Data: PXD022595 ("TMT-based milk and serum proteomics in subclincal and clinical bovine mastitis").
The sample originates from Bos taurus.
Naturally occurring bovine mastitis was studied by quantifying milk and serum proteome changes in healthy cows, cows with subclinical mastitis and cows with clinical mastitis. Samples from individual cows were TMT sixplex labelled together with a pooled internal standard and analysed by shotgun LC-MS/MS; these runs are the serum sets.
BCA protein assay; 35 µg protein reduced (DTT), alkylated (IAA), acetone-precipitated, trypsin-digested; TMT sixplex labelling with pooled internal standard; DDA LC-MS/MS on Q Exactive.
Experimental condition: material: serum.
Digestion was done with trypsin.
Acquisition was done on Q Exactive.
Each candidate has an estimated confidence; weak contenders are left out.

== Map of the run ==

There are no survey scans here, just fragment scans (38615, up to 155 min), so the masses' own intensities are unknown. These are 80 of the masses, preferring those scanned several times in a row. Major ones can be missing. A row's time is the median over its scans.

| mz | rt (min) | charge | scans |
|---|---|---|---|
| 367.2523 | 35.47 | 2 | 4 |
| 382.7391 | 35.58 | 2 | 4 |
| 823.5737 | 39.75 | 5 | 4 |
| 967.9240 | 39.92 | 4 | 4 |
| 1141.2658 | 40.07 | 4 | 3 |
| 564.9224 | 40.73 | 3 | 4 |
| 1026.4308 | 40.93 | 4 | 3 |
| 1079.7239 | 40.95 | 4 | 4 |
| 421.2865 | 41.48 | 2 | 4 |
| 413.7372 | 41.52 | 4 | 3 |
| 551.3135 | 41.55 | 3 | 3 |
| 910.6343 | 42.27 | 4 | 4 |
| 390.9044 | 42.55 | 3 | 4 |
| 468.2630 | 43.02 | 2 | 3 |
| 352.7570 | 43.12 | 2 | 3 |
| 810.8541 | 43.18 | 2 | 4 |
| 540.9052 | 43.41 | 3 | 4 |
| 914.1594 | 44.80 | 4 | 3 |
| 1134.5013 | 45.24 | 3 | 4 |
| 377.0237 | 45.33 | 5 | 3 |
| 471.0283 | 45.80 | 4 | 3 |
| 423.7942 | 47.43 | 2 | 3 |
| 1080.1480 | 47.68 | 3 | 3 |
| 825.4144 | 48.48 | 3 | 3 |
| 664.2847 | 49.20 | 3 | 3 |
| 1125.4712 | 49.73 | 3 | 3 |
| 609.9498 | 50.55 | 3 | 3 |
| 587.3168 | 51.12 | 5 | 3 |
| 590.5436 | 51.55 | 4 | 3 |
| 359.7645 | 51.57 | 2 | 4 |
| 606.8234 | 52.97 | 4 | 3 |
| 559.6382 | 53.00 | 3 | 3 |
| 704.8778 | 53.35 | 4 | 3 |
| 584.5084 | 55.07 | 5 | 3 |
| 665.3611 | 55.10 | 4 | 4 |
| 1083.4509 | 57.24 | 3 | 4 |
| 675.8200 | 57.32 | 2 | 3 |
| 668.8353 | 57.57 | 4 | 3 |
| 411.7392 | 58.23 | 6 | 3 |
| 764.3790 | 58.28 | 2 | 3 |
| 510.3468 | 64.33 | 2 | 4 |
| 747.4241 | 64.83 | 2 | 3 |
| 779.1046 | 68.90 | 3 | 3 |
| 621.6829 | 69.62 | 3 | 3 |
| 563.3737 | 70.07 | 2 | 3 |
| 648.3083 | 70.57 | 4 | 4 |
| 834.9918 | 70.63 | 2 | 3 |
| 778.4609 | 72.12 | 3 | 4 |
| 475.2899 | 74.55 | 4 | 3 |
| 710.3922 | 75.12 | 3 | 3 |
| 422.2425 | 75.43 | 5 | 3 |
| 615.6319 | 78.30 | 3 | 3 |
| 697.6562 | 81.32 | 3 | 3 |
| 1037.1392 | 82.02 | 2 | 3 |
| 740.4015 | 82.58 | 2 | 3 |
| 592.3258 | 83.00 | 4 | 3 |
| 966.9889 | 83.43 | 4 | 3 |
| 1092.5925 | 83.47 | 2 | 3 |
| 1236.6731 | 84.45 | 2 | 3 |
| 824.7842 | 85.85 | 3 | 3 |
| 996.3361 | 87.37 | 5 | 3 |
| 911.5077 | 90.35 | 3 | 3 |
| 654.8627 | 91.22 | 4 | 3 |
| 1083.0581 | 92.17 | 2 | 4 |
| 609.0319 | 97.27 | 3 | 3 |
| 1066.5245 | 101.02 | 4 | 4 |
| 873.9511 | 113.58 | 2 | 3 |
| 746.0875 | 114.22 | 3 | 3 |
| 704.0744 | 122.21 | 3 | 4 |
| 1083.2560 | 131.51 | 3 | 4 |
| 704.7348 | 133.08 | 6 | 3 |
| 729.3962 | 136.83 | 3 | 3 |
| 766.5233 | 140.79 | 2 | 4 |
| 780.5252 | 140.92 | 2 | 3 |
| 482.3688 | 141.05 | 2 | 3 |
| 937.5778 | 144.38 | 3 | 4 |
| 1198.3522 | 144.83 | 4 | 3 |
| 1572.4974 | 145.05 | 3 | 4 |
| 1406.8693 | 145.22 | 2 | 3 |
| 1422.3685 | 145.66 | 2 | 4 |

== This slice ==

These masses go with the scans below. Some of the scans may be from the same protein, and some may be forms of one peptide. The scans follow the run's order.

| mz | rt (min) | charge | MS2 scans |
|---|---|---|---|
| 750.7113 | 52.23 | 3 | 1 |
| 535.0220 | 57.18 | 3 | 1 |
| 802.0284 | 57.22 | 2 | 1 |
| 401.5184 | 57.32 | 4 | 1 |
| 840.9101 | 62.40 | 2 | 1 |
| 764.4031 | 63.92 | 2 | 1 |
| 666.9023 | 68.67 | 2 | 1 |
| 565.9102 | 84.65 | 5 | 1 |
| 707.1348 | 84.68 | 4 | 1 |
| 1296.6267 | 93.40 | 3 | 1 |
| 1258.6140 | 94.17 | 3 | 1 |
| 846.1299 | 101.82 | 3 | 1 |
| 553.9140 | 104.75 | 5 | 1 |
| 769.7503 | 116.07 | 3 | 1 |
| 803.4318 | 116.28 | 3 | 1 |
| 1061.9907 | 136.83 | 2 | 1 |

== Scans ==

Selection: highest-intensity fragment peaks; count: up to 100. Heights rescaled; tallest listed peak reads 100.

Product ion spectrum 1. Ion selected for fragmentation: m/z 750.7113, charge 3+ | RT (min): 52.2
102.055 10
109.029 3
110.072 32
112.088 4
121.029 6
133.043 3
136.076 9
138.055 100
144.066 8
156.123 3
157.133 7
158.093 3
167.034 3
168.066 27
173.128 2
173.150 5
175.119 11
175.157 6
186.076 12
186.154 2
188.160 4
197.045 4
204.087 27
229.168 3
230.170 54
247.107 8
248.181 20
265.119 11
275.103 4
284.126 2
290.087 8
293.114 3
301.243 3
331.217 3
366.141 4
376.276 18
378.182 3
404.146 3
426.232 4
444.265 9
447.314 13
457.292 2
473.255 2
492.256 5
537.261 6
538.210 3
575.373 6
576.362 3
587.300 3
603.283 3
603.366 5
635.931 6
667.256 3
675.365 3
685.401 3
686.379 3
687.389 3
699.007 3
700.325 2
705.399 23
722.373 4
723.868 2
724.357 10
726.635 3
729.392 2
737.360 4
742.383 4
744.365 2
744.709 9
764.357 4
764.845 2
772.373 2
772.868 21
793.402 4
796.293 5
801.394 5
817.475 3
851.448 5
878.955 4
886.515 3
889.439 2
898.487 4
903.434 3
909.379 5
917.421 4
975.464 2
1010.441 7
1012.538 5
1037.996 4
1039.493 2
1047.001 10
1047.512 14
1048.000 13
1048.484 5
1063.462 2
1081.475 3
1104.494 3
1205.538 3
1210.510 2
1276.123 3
Suggested sequence: (tmt)-NENVDSSETVENQQAK(tmt) (confidence 0.90)
Interpreted peaks:
376.276  y1
447.314  y2
575.373  y3
817.475  y5
889.439  y14++
473.255  b2
587.300  b3
686.379  b4
801.394  b5
975.464  b7
1104.494  b8
1205.538  b9
744.709  parent-H2O+++
102.055  imm E
230.170  whole tag

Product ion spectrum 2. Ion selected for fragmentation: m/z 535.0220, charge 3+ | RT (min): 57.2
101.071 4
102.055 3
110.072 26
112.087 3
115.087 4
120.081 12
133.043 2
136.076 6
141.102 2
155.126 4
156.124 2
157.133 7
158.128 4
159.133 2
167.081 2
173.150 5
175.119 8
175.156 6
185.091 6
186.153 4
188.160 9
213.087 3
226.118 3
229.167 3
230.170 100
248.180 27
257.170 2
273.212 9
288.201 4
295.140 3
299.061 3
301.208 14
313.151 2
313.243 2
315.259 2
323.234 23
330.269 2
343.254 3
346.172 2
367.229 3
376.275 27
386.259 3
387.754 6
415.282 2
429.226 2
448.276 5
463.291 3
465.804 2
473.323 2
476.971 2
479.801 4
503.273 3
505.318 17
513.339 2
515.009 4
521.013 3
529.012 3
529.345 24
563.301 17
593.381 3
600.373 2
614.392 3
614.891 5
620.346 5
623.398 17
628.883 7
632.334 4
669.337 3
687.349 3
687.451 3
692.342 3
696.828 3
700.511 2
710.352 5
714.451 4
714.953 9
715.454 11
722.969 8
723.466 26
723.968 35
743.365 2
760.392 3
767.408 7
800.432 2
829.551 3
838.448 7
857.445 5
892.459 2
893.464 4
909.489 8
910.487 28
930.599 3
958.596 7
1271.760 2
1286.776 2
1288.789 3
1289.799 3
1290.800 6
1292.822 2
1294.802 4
Suggested sequence: no peptide assigned

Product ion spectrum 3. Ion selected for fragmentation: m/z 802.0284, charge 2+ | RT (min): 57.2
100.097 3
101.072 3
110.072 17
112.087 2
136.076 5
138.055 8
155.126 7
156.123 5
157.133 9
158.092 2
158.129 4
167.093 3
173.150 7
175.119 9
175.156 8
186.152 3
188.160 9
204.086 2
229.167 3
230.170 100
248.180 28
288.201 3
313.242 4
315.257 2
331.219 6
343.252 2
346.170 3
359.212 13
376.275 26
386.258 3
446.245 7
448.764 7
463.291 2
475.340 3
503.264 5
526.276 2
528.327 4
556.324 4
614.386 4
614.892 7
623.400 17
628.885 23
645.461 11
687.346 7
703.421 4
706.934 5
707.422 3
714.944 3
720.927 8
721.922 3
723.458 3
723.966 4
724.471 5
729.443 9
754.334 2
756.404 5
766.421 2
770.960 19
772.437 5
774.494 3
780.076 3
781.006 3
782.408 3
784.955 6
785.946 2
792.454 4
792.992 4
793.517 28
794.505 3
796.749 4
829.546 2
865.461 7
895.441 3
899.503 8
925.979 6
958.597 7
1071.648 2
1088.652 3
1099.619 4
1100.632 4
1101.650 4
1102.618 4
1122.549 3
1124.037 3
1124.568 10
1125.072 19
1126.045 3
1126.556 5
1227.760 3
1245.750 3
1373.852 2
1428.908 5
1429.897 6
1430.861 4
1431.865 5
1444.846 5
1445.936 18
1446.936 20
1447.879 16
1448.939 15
Suggested sequence: unassigned

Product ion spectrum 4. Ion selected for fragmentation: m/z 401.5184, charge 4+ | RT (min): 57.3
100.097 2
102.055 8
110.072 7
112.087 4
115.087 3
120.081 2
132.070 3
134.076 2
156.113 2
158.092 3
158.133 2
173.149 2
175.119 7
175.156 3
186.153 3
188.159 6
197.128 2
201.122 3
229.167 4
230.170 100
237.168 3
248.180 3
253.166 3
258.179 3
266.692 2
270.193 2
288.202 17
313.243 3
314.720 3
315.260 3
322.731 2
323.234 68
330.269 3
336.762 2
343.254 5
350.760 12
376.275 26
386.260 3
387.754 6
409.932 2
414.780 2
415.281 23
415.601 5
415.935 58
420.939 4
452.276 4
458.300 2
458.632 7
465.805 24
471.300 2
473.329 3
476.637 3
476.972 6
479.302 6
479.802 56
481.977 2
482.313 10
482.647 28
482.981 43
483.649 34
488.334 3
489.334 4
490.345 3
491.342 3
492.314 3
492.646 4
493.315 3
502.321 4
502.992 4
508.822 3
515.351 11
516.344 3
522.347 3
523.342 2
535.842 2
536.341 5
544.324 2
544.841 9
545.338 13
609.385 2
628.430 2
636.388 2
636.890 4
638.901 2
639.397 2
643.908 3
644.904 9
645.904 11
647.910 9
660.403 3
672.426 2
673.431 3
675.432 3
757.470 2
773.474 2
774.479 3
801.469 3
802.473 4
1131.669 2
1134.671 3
Suggested sequence: (tmt)-LK(tmt)EEIRK(tmt) (confidence 0.90)
Interpreted peaks:
376.275  y1
266.692  y2++
323.234  y3++
387.754  y4++
452.276  y5++
420.939  y6+++
343.254  b1
350.760  b2++
415.281  b3++
479.802  b4++
536.341  b5++
409.932  b6+++
515.351  y2-NH3
258.179  y2-NH3++
628.430  y3-NH3
314.720  y3-NH3++
757.470  y4-NH3
315.260  a1
102.055  imm E
112.087  imm R-NH3
230.170  whole tag

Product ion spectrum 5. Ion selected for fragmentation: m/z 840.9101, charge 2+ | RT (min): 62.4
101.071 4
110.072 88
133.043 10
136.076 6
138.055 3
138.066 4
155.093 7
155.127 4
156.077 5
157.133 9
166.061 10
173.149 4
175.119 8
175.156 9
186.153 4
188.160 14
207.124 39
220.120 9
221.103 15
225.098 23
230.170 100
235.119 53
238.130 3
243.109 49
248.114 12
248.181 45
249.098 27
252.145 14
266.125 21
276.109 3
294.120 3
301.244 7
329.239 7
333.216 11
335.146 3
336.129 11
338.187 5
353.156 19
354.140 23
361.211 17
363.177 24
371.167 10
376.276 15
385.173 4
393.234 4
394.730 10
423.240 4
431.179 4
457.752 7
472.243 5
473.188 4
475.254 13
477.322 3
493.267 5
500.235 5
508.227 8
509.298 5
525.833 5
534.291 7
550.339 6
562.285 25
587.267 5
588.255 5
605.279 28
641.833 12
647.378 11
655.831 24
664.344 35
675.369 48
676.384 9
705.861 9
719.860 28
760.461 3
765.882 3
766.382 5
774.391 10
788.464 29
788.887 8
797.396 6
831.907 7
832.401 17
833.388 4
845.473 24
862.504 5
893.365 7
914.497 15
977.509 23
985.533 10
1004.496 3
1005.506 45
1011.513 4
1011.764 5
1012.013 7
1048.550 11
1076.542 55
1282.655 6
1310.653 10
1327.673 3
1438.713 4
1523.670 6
Suggested sequence: (tmt)-MNSLLGC(cam)APHQHS (confidence 0.99)
Interpreted peaks:
243.109  y2
371.167  y3
508.227  y4
605.279  y5
893.365  y8
361.211  b1
475.254  b2
562.285  b3
675.369  b4
845.473  b6
1005.506  b7
1076.542  b8
1310.653  b10
655.831  b10++
1438.713  b11
719.860  b11++
225.098  y2-H2O
353.156  y3-H2O
354.140  y3-NH3
587.267  y5-H2O
588.255  y5-NH3
333.216  a1
534.291  a3
647.378  a4
977.509  a7
1048.550  a8
1282.655  a10
831.907  parent-H2O++
832.401  parent-NH3++
207.124  int(PH-CO)
235.119  int(PH)
238.130  int(HQ-CO)
266.125  int(HQ)
363.177  int(PHQ)
500.235  int(PHQH)
101.071  imm Q
110.072  imm H
133.043  imm C(cam)
230.170  whole tag

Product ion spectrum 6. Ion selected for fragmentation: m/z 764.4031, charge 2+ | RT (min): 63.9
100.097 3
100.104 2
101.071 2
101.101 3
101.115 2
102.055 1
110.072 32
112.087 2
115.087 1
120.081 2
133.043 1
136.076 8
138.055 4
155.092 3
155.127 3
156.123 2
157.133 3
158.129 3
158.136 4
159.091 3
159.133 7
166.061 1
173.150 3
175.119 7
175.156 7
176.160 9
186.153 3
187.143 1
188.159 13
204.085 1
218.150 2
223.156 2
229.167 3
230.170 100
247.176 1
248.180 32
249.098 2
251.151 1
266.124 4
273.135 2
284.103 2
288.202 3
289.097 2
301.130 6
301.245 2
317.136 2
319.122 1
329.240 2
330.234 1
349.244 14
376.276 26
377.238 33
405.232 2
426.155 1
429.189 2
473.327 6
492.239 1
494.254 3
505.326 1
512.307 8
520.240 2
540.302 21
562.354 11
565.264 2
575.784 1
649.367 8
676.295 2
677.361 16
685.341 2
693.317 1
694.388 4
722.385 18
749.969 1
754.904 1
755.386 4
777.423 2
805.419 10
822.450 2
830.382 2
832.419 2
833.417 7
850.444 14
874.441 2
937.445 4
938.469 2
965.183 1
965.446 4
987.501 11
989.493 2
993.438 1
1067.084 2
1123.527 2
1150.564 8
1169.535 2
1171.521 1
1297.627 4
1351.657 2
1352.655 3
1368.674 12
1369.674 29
Suggested sequence: (tmt)-FYHQC(cam)WK(tmt) isolated at M+1 (confidence 0.99)
Interpreted peaks:
376.276  y1
562.354  y2
722.385  y3
850.444  y4
987.501  y5
494.254  y5++
1150.564  y6
575.784  y6++
377.238  b1
540.302  b2
677.361  b3
805.419  b4
965.446  b5
833.417  y4-NH3
349.244  a1
512.307  a2
649.367  a3
777.423  a4
755.386  parent-NH3++
266.124  int(HQ)
273.135  int(YH-CO)
289.097  int(QC(cam))
301.130  int(YH)
426.155  int(HQC(cam))
429.189  int(YHQ)
101.071  imm Q
110.072  imm H
120.081  imm F
133.043  imm C(cam)
136.076  imm Y
159.091  imm W
230.170  whole tag

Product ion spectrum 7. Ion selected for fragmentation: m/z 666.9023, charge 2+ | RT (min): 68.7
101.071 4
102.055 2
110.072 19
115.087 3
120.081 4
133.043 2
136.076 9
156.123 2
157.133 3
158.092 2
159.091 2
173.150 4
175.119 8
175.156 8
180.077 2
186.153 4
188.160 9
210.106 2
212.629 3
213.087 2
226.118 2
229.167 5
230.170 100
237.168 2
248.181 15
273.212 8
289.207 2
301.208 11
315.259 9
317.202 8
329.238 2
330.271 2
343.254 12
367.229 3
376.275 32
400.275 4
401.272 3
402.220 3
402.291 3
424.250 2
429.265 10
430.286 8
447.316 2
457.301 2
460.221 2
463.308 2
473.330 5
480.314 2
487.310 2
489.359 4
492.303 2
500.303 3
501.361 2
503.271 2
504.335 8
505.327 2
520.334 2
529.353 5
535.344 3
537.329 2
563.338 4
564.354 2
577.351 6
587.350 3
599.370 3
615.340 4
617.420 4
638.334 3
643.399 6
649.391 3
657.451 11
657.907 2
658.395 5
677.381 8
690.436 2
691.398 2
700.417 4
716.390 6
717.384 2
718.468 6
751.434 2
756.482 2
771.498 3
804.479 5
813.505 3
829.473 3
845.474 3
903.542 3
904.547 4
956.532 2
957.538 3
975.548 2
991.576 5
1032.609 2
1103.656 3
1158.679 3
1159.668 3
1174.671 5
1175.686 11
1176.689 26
Suggested sequence: (tmt)-AQWTIQK(tmt) (confidence 0.99)
Interpreted peaks:
376.275  y1
504.335  y2
617.420  y3
718.468  y4
904.547  y5
1032.609  y6
301.208  b1
429.265  b2
615.340  b3
716.390  b4
829.473  b5
957.538  b6
487.310  y2-NH3
273.212  a1
401.272  a2
587.350  a3
657.907  parent-H2O++
658.395  parent-NH3++
101.071  imm Q
159.091  imm W
230.170  whole tag

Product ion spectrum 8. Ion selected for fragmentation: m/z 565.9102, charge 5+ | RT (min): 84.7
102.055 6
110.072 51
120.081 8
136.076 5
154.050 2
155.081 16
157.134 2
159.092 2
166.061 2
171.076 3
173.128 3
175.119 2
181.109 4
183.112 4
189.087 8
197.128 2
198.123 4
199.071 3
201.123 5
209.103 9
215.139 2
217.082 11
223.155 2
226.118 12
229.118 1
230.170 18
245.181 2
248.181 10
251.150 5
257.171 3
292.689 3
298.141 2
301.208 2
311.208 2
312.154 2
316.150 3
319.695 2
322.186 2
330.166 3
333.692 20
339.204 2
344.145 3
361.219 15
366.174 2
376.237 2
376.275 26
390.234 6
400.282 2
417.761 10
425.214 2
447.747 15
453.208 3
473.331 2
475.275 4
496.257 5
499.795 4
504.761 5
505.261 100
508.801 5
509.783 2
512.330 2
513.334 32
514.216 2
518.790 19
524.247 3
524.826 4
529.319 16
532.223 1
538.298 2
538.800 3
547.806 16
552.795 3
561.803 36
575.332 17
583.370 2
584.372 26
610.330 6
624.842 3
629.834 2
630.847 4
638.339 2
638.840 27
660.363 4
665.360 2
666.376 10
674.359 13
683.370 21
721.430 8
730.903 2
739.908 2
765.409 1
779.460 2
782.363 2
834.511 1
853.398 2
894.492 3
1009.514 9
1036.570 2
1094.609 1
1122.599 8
Suggested sequence: (tmt)-AVEHLDDLPGALSELSDLHAHK(tmt) (confidence 0.99)
Interpreted peaks:
376.275  y1
513.334  y2
257.171  y2++
584.372  y3
292.689  y3++
721.430  y4
361.219  y4++
834.511  y5
417.761  y5++
475.275  y6++
1036.570  y7
518.790  y7++
575.332  y8++
683.370  y10++
739.908  y11++
301.208  b1
529.319  b3
666.376  b4
333.692  b4++
779.460  b5
390.234  b5++
894.492  b6
447.747  b6++
1009.514  b7
505.261  b7++
1122.599  b8
561.803  b8++
610.330  b9++
638.840  b10++
674.359  b11++
730.903  b12++
509.783  y7-H2O++
630.847  y9-H2O++
496.257  b7-H2O++
552.795  b8-H2O++
629.834  b10-H2O++
765.409  b13-H2O++
1094.609  a8
155.081  int(PG)
173.128  int(LS-CO)
181.109  int(HA-CO)
183.112  int(LS-H2O)
189.087  int(SE-CO)
199.071  int(SE-H2O)
201.123  int(LS)
209.103  int(HA)
217.082  int(SE)
223.155  int(HL-CO)
226.118  int(PGA)
229.118  int(VE)
251.150  int(HL)
298.141  int(LSD-H2O)
312.154  int(LSE-H2O)
316.150  int(LSD)
322.186  int(LHA)
330.166  int(LSE)
339.204  int(LPGA)
344.145  int(LDD)
366.174  int(VEH)
453.208  int(SDLH)
102.055  imm E
110.072  imm H
230.170  whole tag

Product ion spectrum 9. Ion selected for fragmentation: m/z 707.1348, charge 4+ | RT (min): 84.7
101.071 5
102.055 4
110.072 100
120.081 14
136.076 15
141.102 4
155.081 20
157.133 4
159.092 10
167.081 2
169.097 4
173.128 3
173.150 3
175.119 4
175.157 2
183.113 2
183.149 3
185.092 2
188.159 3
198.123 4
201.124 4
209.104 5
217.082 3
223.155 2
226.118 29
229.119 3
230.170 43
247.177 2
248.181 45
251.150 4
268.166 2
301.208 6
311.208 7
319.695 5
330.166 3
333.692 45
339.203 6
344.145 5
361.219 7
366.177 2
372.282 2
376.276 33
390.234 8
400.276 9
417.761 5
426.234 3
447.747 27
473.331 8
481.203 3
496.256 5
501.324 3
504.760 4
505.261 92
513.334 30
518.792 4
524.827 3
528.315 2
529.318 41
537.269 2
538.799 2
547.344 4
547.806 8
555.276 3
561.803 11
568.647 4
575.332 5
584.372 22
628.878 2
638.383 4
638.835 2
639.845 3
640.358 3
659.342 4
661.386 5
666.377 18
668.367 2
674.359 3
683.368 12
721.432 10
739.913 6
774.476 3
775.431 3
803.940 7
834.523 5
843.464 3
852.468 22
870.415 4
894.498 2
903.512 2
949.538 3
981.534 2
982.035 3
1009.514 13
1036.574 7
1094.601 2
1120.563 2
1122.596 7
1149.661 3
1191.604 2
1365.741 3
Same neutral mass as scan 8, in a different charge state and at about the same time. Shared peaks include scan 8's y4++, y5, y5++, y7, y7++, y8++, y10++ and y11++.
Suggested sequence: (tmt)-AVEHLDDLPGALSELSDLHAHK(tmt) (confidence 0.99)
Interpreted peaks:
376.276  y1
513.334  y2
584.372  y3
721.432  y4
361.219  y4++
834.523  y5
417.761  y5++
949.538  y6
1036.574  y7
518.792  y7++
1149.661  y8
575.332  y8++
1365.741  y10
683.368  y10++
739.913  y11++
775.431  y12++
803.940  y13++
852.468  y14++
568.647  y14+++
301.208  b1
400.276  b2
529.318  b3
666.377  b4
333.692  b4++
390.234  b5++
447.747  b6++
1009.514  b7
505.261  b7++
1122.596  b8
561.803  b8++
638.835  b10++
674.359  b11++
843.464  y14-H2O++
496.256  b7-H2O++
372.282  a2
501.324  a3
638.383  a4
1094.601  a8
155.081  int(PG)
173.128  int(LS-CO)
183.113  int(LS-H2O)
201.124  int(LS)
209.104  int(HA)
217.082  int(SE)
223.155  int(HL-CO)
226.118  int(PGA)
229.119  int(VE)
251.150  int(HL)
268.166  int(LPG)
330.166  int(LSE)
339.203  int(LPGA)
344.145  int(LDD)
366.177  int(VEH)
426.234  int(PGALS)
481.203  int(HLDD)
555.276  int(PGALSE)
102.055  imm E
110.072  imm H
230.170  whole tag

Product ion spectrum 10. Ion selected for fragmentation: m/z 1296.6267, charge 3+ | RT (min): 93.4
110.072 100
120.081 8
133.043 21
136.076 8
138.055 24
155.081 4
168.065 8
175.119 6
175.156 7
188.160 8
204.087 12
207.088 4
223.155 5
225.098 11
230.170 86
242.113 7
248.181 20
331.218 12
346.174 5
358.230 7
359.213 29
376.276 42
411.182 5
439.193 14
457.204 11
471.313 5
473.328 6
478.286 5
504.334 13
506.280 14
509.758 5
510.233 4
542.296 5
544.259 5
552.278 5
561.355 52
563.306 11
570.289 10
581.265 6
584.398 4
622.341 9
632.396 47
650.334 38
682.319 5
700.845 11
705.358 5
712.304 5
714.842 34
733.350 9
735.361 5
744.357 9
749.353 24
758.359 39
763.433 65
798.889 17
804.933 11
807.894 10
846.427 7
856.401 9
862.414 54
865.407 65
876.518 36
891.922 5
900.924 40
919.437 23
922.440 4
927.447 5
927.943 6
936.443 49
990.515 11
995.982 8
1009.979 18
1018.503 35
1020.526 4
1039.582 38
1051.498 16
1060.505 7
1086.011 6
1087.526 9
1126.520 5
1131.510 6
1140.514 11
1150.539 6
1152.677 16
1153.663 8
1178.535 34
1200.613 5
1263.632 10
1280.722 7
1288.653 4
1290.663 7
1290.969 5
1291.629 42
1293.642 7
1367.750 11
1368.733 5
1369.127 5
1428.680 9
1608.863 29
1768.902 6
Suggested sequence: (tmt)-EFGSPDGVC(cam)LHSVDAAFTC(cam)PGSSQLYIMAGQK(tmt) (confidence 0.99)
Interpreted peaks:
376.276  y1
504.334  y2
561.355  y3
632.396  y4
763.433  y5
876.518  y6
1039.582  y7
1280.722  y9
1367.750  y10
1608.863  y13
804.933  y13++
1768.902  y14
359.213  b1
506.280  b2
563.306  b3
650.334  b4
862.414  b6
919.437  b7
1018.503  b8
1178.535  b9
1291.629  b10
1428.680  b11
714.842  b11++
758.359  b12++
807.894  b13++
865.407  b14++
900.924  b15++
936.443  b16++
1009.979  b17++
1060.505  b18++
1140.514  b19++
749.353  b12-H2O++
798.889  b13-H2O++
856.401  b14-H2O++
891.922  b15-H2O++
927.447  b16-H2O++
1051.498  b18-H2O++
1131.510  b19-H2O++
331.218  a1
478.286  a2
622.341  a4
990.515  a8
1150.539  a9
1263.632  a10
155.081  int(PG)
207.088  int(HS-H2O)
225.098  int(HS)
242.113  int(GSP)
411.182  int(C(cam)LH)
439.193  int(HSVD)
457.204  int(PGSSQ)
570.289  int(PGSSQL)
110.072  imm H
120.081  imm F
133.043  imm C(cam)
136.076  imm Y
230.170  whole tag
927.943  b16-H2O++ isotope

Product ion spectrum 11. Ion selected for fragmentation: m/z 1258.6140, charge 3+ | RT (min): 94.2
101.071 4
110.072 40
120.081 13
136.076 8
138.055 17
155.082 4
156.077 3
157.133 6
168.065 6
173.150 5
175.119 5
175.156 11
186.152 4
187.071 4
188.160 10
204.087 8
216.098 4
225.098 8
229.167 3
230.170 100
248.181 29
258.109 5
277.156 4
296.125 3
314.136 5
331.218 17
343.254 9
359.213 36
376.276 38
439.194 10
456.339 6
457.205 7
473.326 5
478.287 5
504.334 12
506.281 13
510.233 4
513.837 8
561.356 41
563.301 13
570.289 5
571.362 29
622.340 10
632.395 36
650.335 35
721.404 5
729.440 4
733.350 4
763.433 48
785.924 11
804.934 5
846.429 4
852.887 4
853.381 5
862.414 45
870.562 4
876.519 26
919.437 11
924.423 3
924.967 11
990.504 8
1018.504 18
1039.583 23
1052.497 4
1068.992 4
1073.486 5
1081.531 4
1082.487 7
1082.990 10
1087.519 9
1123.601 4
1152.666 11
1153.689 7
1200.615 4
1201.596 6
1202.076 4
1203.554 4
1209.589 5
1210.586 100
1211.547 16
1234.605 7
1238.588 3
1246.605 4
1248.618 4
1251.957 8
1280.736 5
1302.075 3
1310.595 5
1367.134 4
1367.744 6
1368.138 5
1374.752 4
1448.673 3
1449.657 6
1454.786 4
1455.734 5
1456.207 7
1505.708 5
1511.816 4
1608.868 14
Compared with scan 10, this peptide measures about 114.04 Da lighter. The peaks in common include that scan's y3, y4, y5, y6, y7, y10, y13 and y13++.
Suggested sequence: (tmt)-EFGSPDGVCLHSVDAAFTCPGSSQLYIMAGQK(tmt) (confidence 0.99)
Interpreted peaks:
376.276  y1
504.334  y2
561.356  y3
632.395  y4
763.433  y5
876.519  y6
1039.583  y7
1152.666  y8
1367.744  y10
1454.786  y11
1511.816  y12
1608.868  y13
804.934  y13++
359.213  b1
506.281  b2
563.301  b3
650.335  b4
862.414  b6
919.437  b7
1018.504  b8
1234.605  b10
1368.138  b25++
1449.657  b26++
1505.708  y27-NH3++
331.218  a1
478.287  a2
622.340  a4
990.504  a8
155.082  int(PG)
187.071  int(DA)
216.098  int(SQ)
225.098  int(HS)
258.109  int(DAA)
277.156  int(LY)
439.194  int(HSVD)
457.205  int(PGSSQ)
570.289  int(PGSSQL)
101.071  imm Q
110.072  imm H
120.081  imm F
136.076  imm Y
230.170  whole tag

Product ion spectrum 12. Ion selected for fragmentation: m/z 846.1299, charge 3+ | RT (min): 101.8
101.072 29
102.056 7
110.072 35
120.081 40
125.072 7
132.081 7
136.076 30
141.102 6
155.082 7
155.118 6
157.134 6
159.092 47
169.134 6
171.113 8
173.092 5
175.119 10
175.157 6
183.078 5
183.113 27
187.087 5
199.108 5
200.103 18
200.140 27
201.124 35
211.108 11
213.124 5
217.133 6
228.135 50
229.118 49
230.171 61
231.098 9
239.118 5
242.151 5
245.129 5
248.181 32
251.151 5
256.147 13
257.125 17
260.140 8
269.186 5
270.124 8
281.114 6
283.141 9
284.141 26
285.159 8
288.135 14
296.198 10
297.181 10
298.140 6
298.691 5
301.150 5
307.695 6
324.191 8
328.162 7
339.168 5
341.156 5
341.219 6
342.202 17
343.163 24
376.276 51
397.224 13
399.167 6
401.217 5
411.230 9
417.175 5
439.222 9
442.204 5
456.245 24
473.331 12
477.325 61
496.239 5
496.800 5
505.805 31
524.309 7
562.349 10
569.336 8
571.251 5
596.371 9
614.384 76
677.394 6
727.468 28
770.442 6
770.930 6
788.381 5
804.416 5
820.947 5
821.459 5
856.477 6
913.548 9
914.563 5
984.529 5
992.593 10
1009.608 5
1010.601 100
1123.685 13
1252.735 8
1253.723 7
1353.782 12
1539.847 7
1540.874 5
Suggested sequence: LDLNLGAQATWTELPWLHTK(tmt) (confidence 0.99)
Interpreted peaks:
376.276  y1
477.325  y2
614.384  y3
307.695  y3++
727.468  y4
913.548  y5
1010.601  y6
505.805  y6++
1123.685  y7
562.349  y7++
1252.735  y8
1353.782  y9
677.394  y9++
1539.847  y10
770.442  y10++
820.947  y11++
856.477  y12++
984.529  y15++
229.118  b2
342.202  b3
456.245  b4
569.336  b5
596.371  y3-H2O
298.691  y3-H2O++
992.593  y6-H2O
496.800  y6-H2O++
211.108  b2-H2O
324.191  b3-H2O
439.222  b4-NH3
201.124  a2
155.082  int(AT-H2O)
171.113  int(LG)
173.092  int(AT)
200.103  int(AQ)
200.140  int(LN-CO)
228.135  int(LN)
231.098  int(TE)
242.151  int(LGA)
251.151  int(LH)
256.147  int(PW-CO)
257.125  int(GAQ)
260.140  int(TW-CO)
270.124  int(TW-H2O)
283.141  int(QAT-H2O)
284.141  int(PW)
288.135  int(TW)
301.150  int(QAT)
328.162  int(GAQA)
341.219  int(LNL)
343.163  int(DLN)
397.224  int(LPW)
399.167  int(WTE-H2O)
417.175  int(WTE)
101.072  imm Q
102.056  imm E
110.072  imm H
159.092  imm W
230.171  whole tag

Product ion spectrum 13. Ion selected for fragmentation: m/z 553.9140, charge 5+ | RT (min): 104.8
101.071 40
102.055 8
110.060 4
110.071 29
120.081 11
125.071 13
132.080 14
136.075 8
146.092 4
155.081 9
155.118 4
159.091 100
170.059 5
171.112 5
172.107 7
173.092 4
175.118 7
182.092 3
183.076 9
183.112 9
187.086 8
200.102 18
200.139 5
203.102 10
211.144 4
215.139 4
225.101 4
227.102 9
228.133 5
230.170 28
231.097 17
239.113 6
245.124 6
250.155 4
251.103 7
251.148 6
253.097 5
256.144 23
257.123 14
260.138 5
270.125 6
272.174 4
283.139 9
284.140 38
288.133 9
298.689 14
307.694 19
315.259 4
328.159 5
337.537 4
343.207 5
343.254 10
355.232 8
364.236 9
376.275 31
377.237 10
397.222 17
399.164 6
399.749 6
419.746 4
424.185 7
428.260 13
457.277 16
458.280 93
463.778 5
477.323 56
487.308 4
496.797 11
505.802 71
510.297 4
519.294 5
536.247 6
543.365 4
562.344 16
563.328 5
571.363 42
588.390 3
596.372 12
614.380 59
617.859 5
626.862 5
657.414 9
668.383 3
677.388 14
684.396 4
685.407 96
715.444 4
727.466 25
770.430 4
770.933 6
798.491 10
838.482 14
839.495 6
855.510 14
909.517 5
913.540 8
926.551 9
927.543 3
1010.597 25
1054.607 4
Relative to scan 12, this peptide measures about 229.17 Da heavier. Recurring here: scan 12's y3++, y4, y5, y6, y6++, y7++, y9++ and y10++. Shifted by that mass: scan 12's b2 to 458.280, b3 to 571.363, b4 to 685.407, b5 to 798.491.
Suggested sequence: (tmt)-LDLNLGAQATWTELPWLHTK(tmt) (confidence 0.99)
Interpreted peaks:
376.275  y1
477.323  y2
614.380  y3
307.694  y3++
727.466  y4
364.236  y4++
913.540  y5
457.277  y5++
1010.597  y6
505.802  y6++
337.537  y6+++
562.344  y7++
626.862  y8++
677.388  y9++
770.430  y10++
343.254  b1
458.280  b2
571.363  b3
685.407  b4
798.491  b5
855.510  b6
926.551  b7
1054.607  b8
596.372  y3-H2O
298.689  y3-H2O++
355.232  y4-H2O++
496.797  y6-H2O++
617.859  y8-H2O++
668.383  b4-NH3
838.482  b6-NH3
909.517  b7-NH3
315.259  a1
543.365  a3
657.414  a4
155.081  int(AT-H2O)
171.112  int(LG)
172.107  int(AQ-CO)
173.092  int(AT)
200.102  int(AQ)
200.139  int(LN-CO)
203.102  int(TE-CO)
211.144  int(LP)
228.133  int(LN)
231.097  int(TE)
239.113  int(HT)
251.148  int(LH)
256.144  int(PW-CO)
257.123  int(GAQ)
260.138  int(TW-CO)
270.125  int(TW-H2O)
284.140  int(PW)
288.133  int(TW)
328.159  int(GAQA)
397.222  int(LPW)
101.071  imm Q
102.055  imm E
110.071  imm H
159.091  imm W
230.170  whole tag
770.933  y10++ isotope

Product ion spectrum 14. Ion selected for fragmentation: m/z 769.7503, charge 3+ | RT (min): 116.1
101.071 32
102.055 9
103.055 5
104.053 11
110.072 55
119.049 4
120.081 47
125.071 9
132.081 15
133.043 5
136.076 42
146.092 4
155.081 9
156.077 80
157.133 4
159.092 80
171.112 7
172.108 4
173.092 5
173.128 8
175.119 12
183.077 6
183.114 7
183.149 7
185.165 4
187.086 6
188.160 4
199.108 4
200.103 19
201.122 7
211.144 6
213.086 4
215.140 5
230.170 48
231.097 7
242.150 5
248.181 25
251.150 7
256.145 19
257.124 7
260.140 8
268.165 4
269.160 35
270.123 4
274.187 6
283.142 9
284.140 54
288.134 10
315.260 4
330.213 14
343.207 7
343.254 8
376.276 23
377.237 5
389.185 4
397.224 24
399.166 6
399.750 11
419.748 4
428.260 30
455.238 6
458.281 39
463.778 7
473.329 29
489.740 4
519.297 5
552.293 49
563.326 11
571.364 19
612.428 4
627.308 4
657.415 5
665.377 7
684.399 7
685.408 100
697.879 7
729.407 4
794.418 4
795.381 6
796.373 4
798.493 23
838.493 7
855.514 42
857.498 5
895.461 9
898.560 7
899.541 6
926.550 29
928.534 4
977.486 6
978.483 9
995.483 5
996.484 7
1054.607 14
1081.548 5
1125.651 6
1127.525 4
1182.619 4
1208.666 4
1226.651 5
Against scan 13, the neutral mass is about 458.30 Da lighter. Recurring here: that scan's b1, b2, b3, b4, b5, b6, b7 and b8. Moved by the same mass: that scan's y3 to 156.077 (y1 here), y4 to 269.160 (y2 here), y5 to 455.238 (y3 here), y6 to 552.293 (y4 here).
Suggested sequence: (tmt)-LDLNLGAQATWTELPWLH (confidence 0.99)
Interpreted peaks:
156.077  y1
269.160  y2
455.238  y3
552.293  y4
665.377  y5
794.418  y6
895.461  y7
1081.548  y8
343.254  b1
458.281  b2
571.364  b3
685.408  b4
798.493  b5
855.514  b6
926.550  b7
1054.607  b8
1125.651  b9
251.150  y2-H2O
838.493  b6-NH3
315.260  a1
657.415  a4
898.560  a7
155.081  int(AT-H2O)
171.112  int(LG)
172.108  int(AQ-CO)
173.092  int(AT)
183.149  int(LP-CO)
200.103  int(AQ)
211.144  int(LP)
213.086  int(TE-H2O)
231.097  int(TE)
242.150  int(LGA)
256.145  int(PW-CO)
257.124  int(GAQ)
260.140  int(TW-CO)
270.123  int(TW-H2O)
284.140  int(PW)
288.134  int(TW)
389.185  int(TWT)
397.224  int(LPW)
101.071  imm Q
102.055  imm E
110.072  imm H
159.092  imm W
230.170  whole tag

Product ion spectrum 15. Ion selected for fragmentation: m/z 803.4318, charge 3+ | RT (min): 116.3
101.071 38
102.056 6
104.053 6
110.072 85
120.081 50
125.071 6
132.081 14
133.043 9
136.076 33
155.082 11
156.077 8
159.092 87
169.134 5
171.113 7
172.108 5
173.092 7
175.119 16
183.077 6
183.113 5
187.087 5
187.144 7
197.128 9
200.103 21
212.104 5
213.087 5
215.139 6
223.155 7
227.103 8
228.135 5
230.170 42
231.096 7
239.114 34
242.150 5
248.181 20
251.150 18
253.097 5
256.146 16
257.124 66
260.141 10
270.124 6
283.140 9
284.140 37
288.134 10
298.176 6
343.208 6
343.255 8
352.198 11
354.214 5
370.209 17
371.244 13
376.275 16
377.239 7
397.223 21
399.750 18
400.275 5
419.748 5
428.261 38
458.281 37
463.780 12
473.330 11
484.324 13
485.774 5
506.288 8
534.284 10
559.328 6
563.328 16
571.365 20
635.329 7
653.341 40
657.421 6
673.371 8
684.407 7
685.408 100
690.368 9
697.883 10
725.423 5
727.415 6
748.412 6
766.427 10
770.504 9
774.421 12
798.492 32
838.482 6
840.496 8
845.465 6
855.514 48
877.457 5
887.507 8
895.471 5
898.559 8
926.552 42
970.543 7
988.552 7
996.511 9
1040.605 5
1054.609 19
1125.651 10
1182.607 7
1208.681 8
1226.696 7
Relative to scan 14, the neutral mass is about 101.04 Da heavier. Shared peaks include scan 14's b2, b3, b4, b5, b6, b7, b8 and b9. Shifted by that mass: scan 14's y1 to 257.124 (y2 here), y2 to 370.209 (y3 here), y4 to 653.341 (y5 here), y5 to 766.427 (y6 here), y6 to 895.471 (y7 here).
Suggested sequence: (tmt)-LDLNLGAQATWTELPWLHT (confidence 0.99)
Interpreted peaks:
257.124  y2
370.209  y3
653.341  y5
766.427  y6
895.471  y7
996.511  y8
343.255  b1
458.281  b2
571.365  b3
685.408  b4
798.492  b5
855.514  b6
926.552  b7
1054.609  b8
1125.651  b9
1226.696  b10
102.056  y1-H2O
239.114  y2-H2O
352.198  y3-H2O
635.329  y5-H2O
748.412  y6-H2O
877.457  y7-H2O
838.482  b6-NH3
1208.681  b10-H2O
898.559  a7
155.082  int(AT-H2O)
171.113  int(LG)
172.108  int(AQ-CO)
173.092  int(AT)
200.103  int(AQ)
213.087  int(TE-H2O)
223.155  int(LH-CO)
228.135  int(LN)
231.096  int(TE)
242.150  int(LGA)
251.150  int(LH)
256.146  int(PW-CO)
260.141  int(TW-CO)
270.124  int(TW-H2O)
284.140  int(PW)
288.134  int(TW)
397.223  int(LPW)
534.284  int(PWLH)
101.071  imm Q
110.072  imm H
159.092  imm W
230.170  whole tag

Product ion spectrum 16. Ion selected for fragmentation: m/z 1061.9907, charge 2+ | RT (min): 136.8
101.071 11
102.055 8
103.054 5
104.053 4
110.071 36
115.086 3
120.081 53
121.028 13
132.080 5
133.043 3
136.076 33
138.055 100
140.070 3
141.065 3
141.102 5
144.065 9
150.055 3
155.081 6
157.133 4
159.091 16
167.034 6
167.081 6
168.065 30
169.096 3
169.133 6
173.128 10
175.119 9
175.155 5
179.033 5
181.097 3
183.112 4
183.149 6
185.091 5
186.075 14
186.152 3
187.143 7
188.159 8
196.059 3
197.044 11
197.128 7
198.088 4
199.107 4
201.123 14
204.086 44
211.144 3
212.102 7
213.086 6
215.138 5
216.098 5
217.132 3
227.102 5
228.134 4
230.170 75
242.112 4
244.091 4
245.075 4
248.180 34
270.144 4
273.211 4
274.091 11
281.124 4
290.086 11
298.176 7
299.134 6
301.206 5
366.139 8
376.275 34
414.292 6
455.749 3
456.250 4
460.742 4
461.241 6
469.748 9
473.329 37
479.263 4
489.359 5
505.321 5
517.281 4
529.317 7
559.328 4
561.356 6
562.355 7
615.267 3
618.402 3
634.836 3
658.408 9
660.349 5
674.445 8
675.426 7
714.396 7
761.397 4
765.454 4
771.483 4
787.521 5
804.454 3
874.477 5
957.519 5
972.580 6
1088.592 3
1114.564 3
Suggested sequence: unknown

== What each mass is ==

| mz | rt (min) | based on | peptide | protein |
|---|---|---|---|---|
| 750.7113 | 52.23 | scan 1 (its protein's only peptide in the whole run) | (tmt)-NENVDSSETVENQQAK(tmt) | SPARCL1 (rests on one peptide) |
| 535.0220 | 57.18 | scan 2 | unlabelled | - |
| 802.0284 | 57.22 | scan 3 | unlabelled | - |
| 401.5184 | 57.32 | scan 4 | (tmt)-LK(tmt)EEIRK(tmt) | - |
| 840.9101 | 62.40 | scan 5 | (tmt)-MNSLLGC(cam)APHQHS | HPX |
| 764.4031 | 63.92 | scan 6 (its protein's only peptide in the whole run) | (tmt)-FYHQC(cam)WK(tmt) isolated at M+1 | CD59 (rests on one peptide) |
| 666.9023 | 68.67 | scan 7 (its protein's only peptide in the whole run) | (tmt)-AQWTIQK(tmt) | Primary amine oxidase, lung isozyme (O46406) (or a close relative) (rests on one peptide) |
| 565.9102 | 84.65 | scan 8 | (tmt)-AVEHLDDLPGALSELSDLHAHK(tmt) | HBA (or a close relative) |
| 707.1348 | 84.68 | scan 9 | (tmt)-AVEHLDDLPGALSELSDLHAHK(tmt) | HBA (or a close relative) |
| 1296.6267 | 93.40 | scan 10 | (tmt)-EFGSPDGVC(cam)LHSVDAAFTC(cam)PGSSQLYIMAGQK(tmt) | HPX |
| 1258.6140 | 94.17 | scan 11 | (tmt)-EFGSPDGVCLHSVDAAFTCPGSSQLYIMAGQK(tmt) | HPX |
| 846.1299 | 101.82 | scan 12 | LDLNLGAQATWTELPWLHTK(tmt) | HPX |
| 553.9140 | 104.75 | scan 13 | (tmt)-LDLNLGAQATWTELPWLHTK(tmt) | HPX |
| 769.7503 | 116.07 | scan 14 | (tmt)-LDLNLGAQATWTELPWLH | HPX |
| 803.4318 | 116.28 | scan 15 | (tmt)-LDLNLGAQATWTELPWLHT | HPX |
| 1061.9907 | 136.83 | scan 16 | unlabelled | - |

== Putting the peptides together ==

- Scans 5, 10, 11, 12, 13, 14 and 15: 5 peptides of Hemopexin (HPX, Q3SZV7). These scans cover residues 341-372, 376-395 and 447-459 of its 459 residues.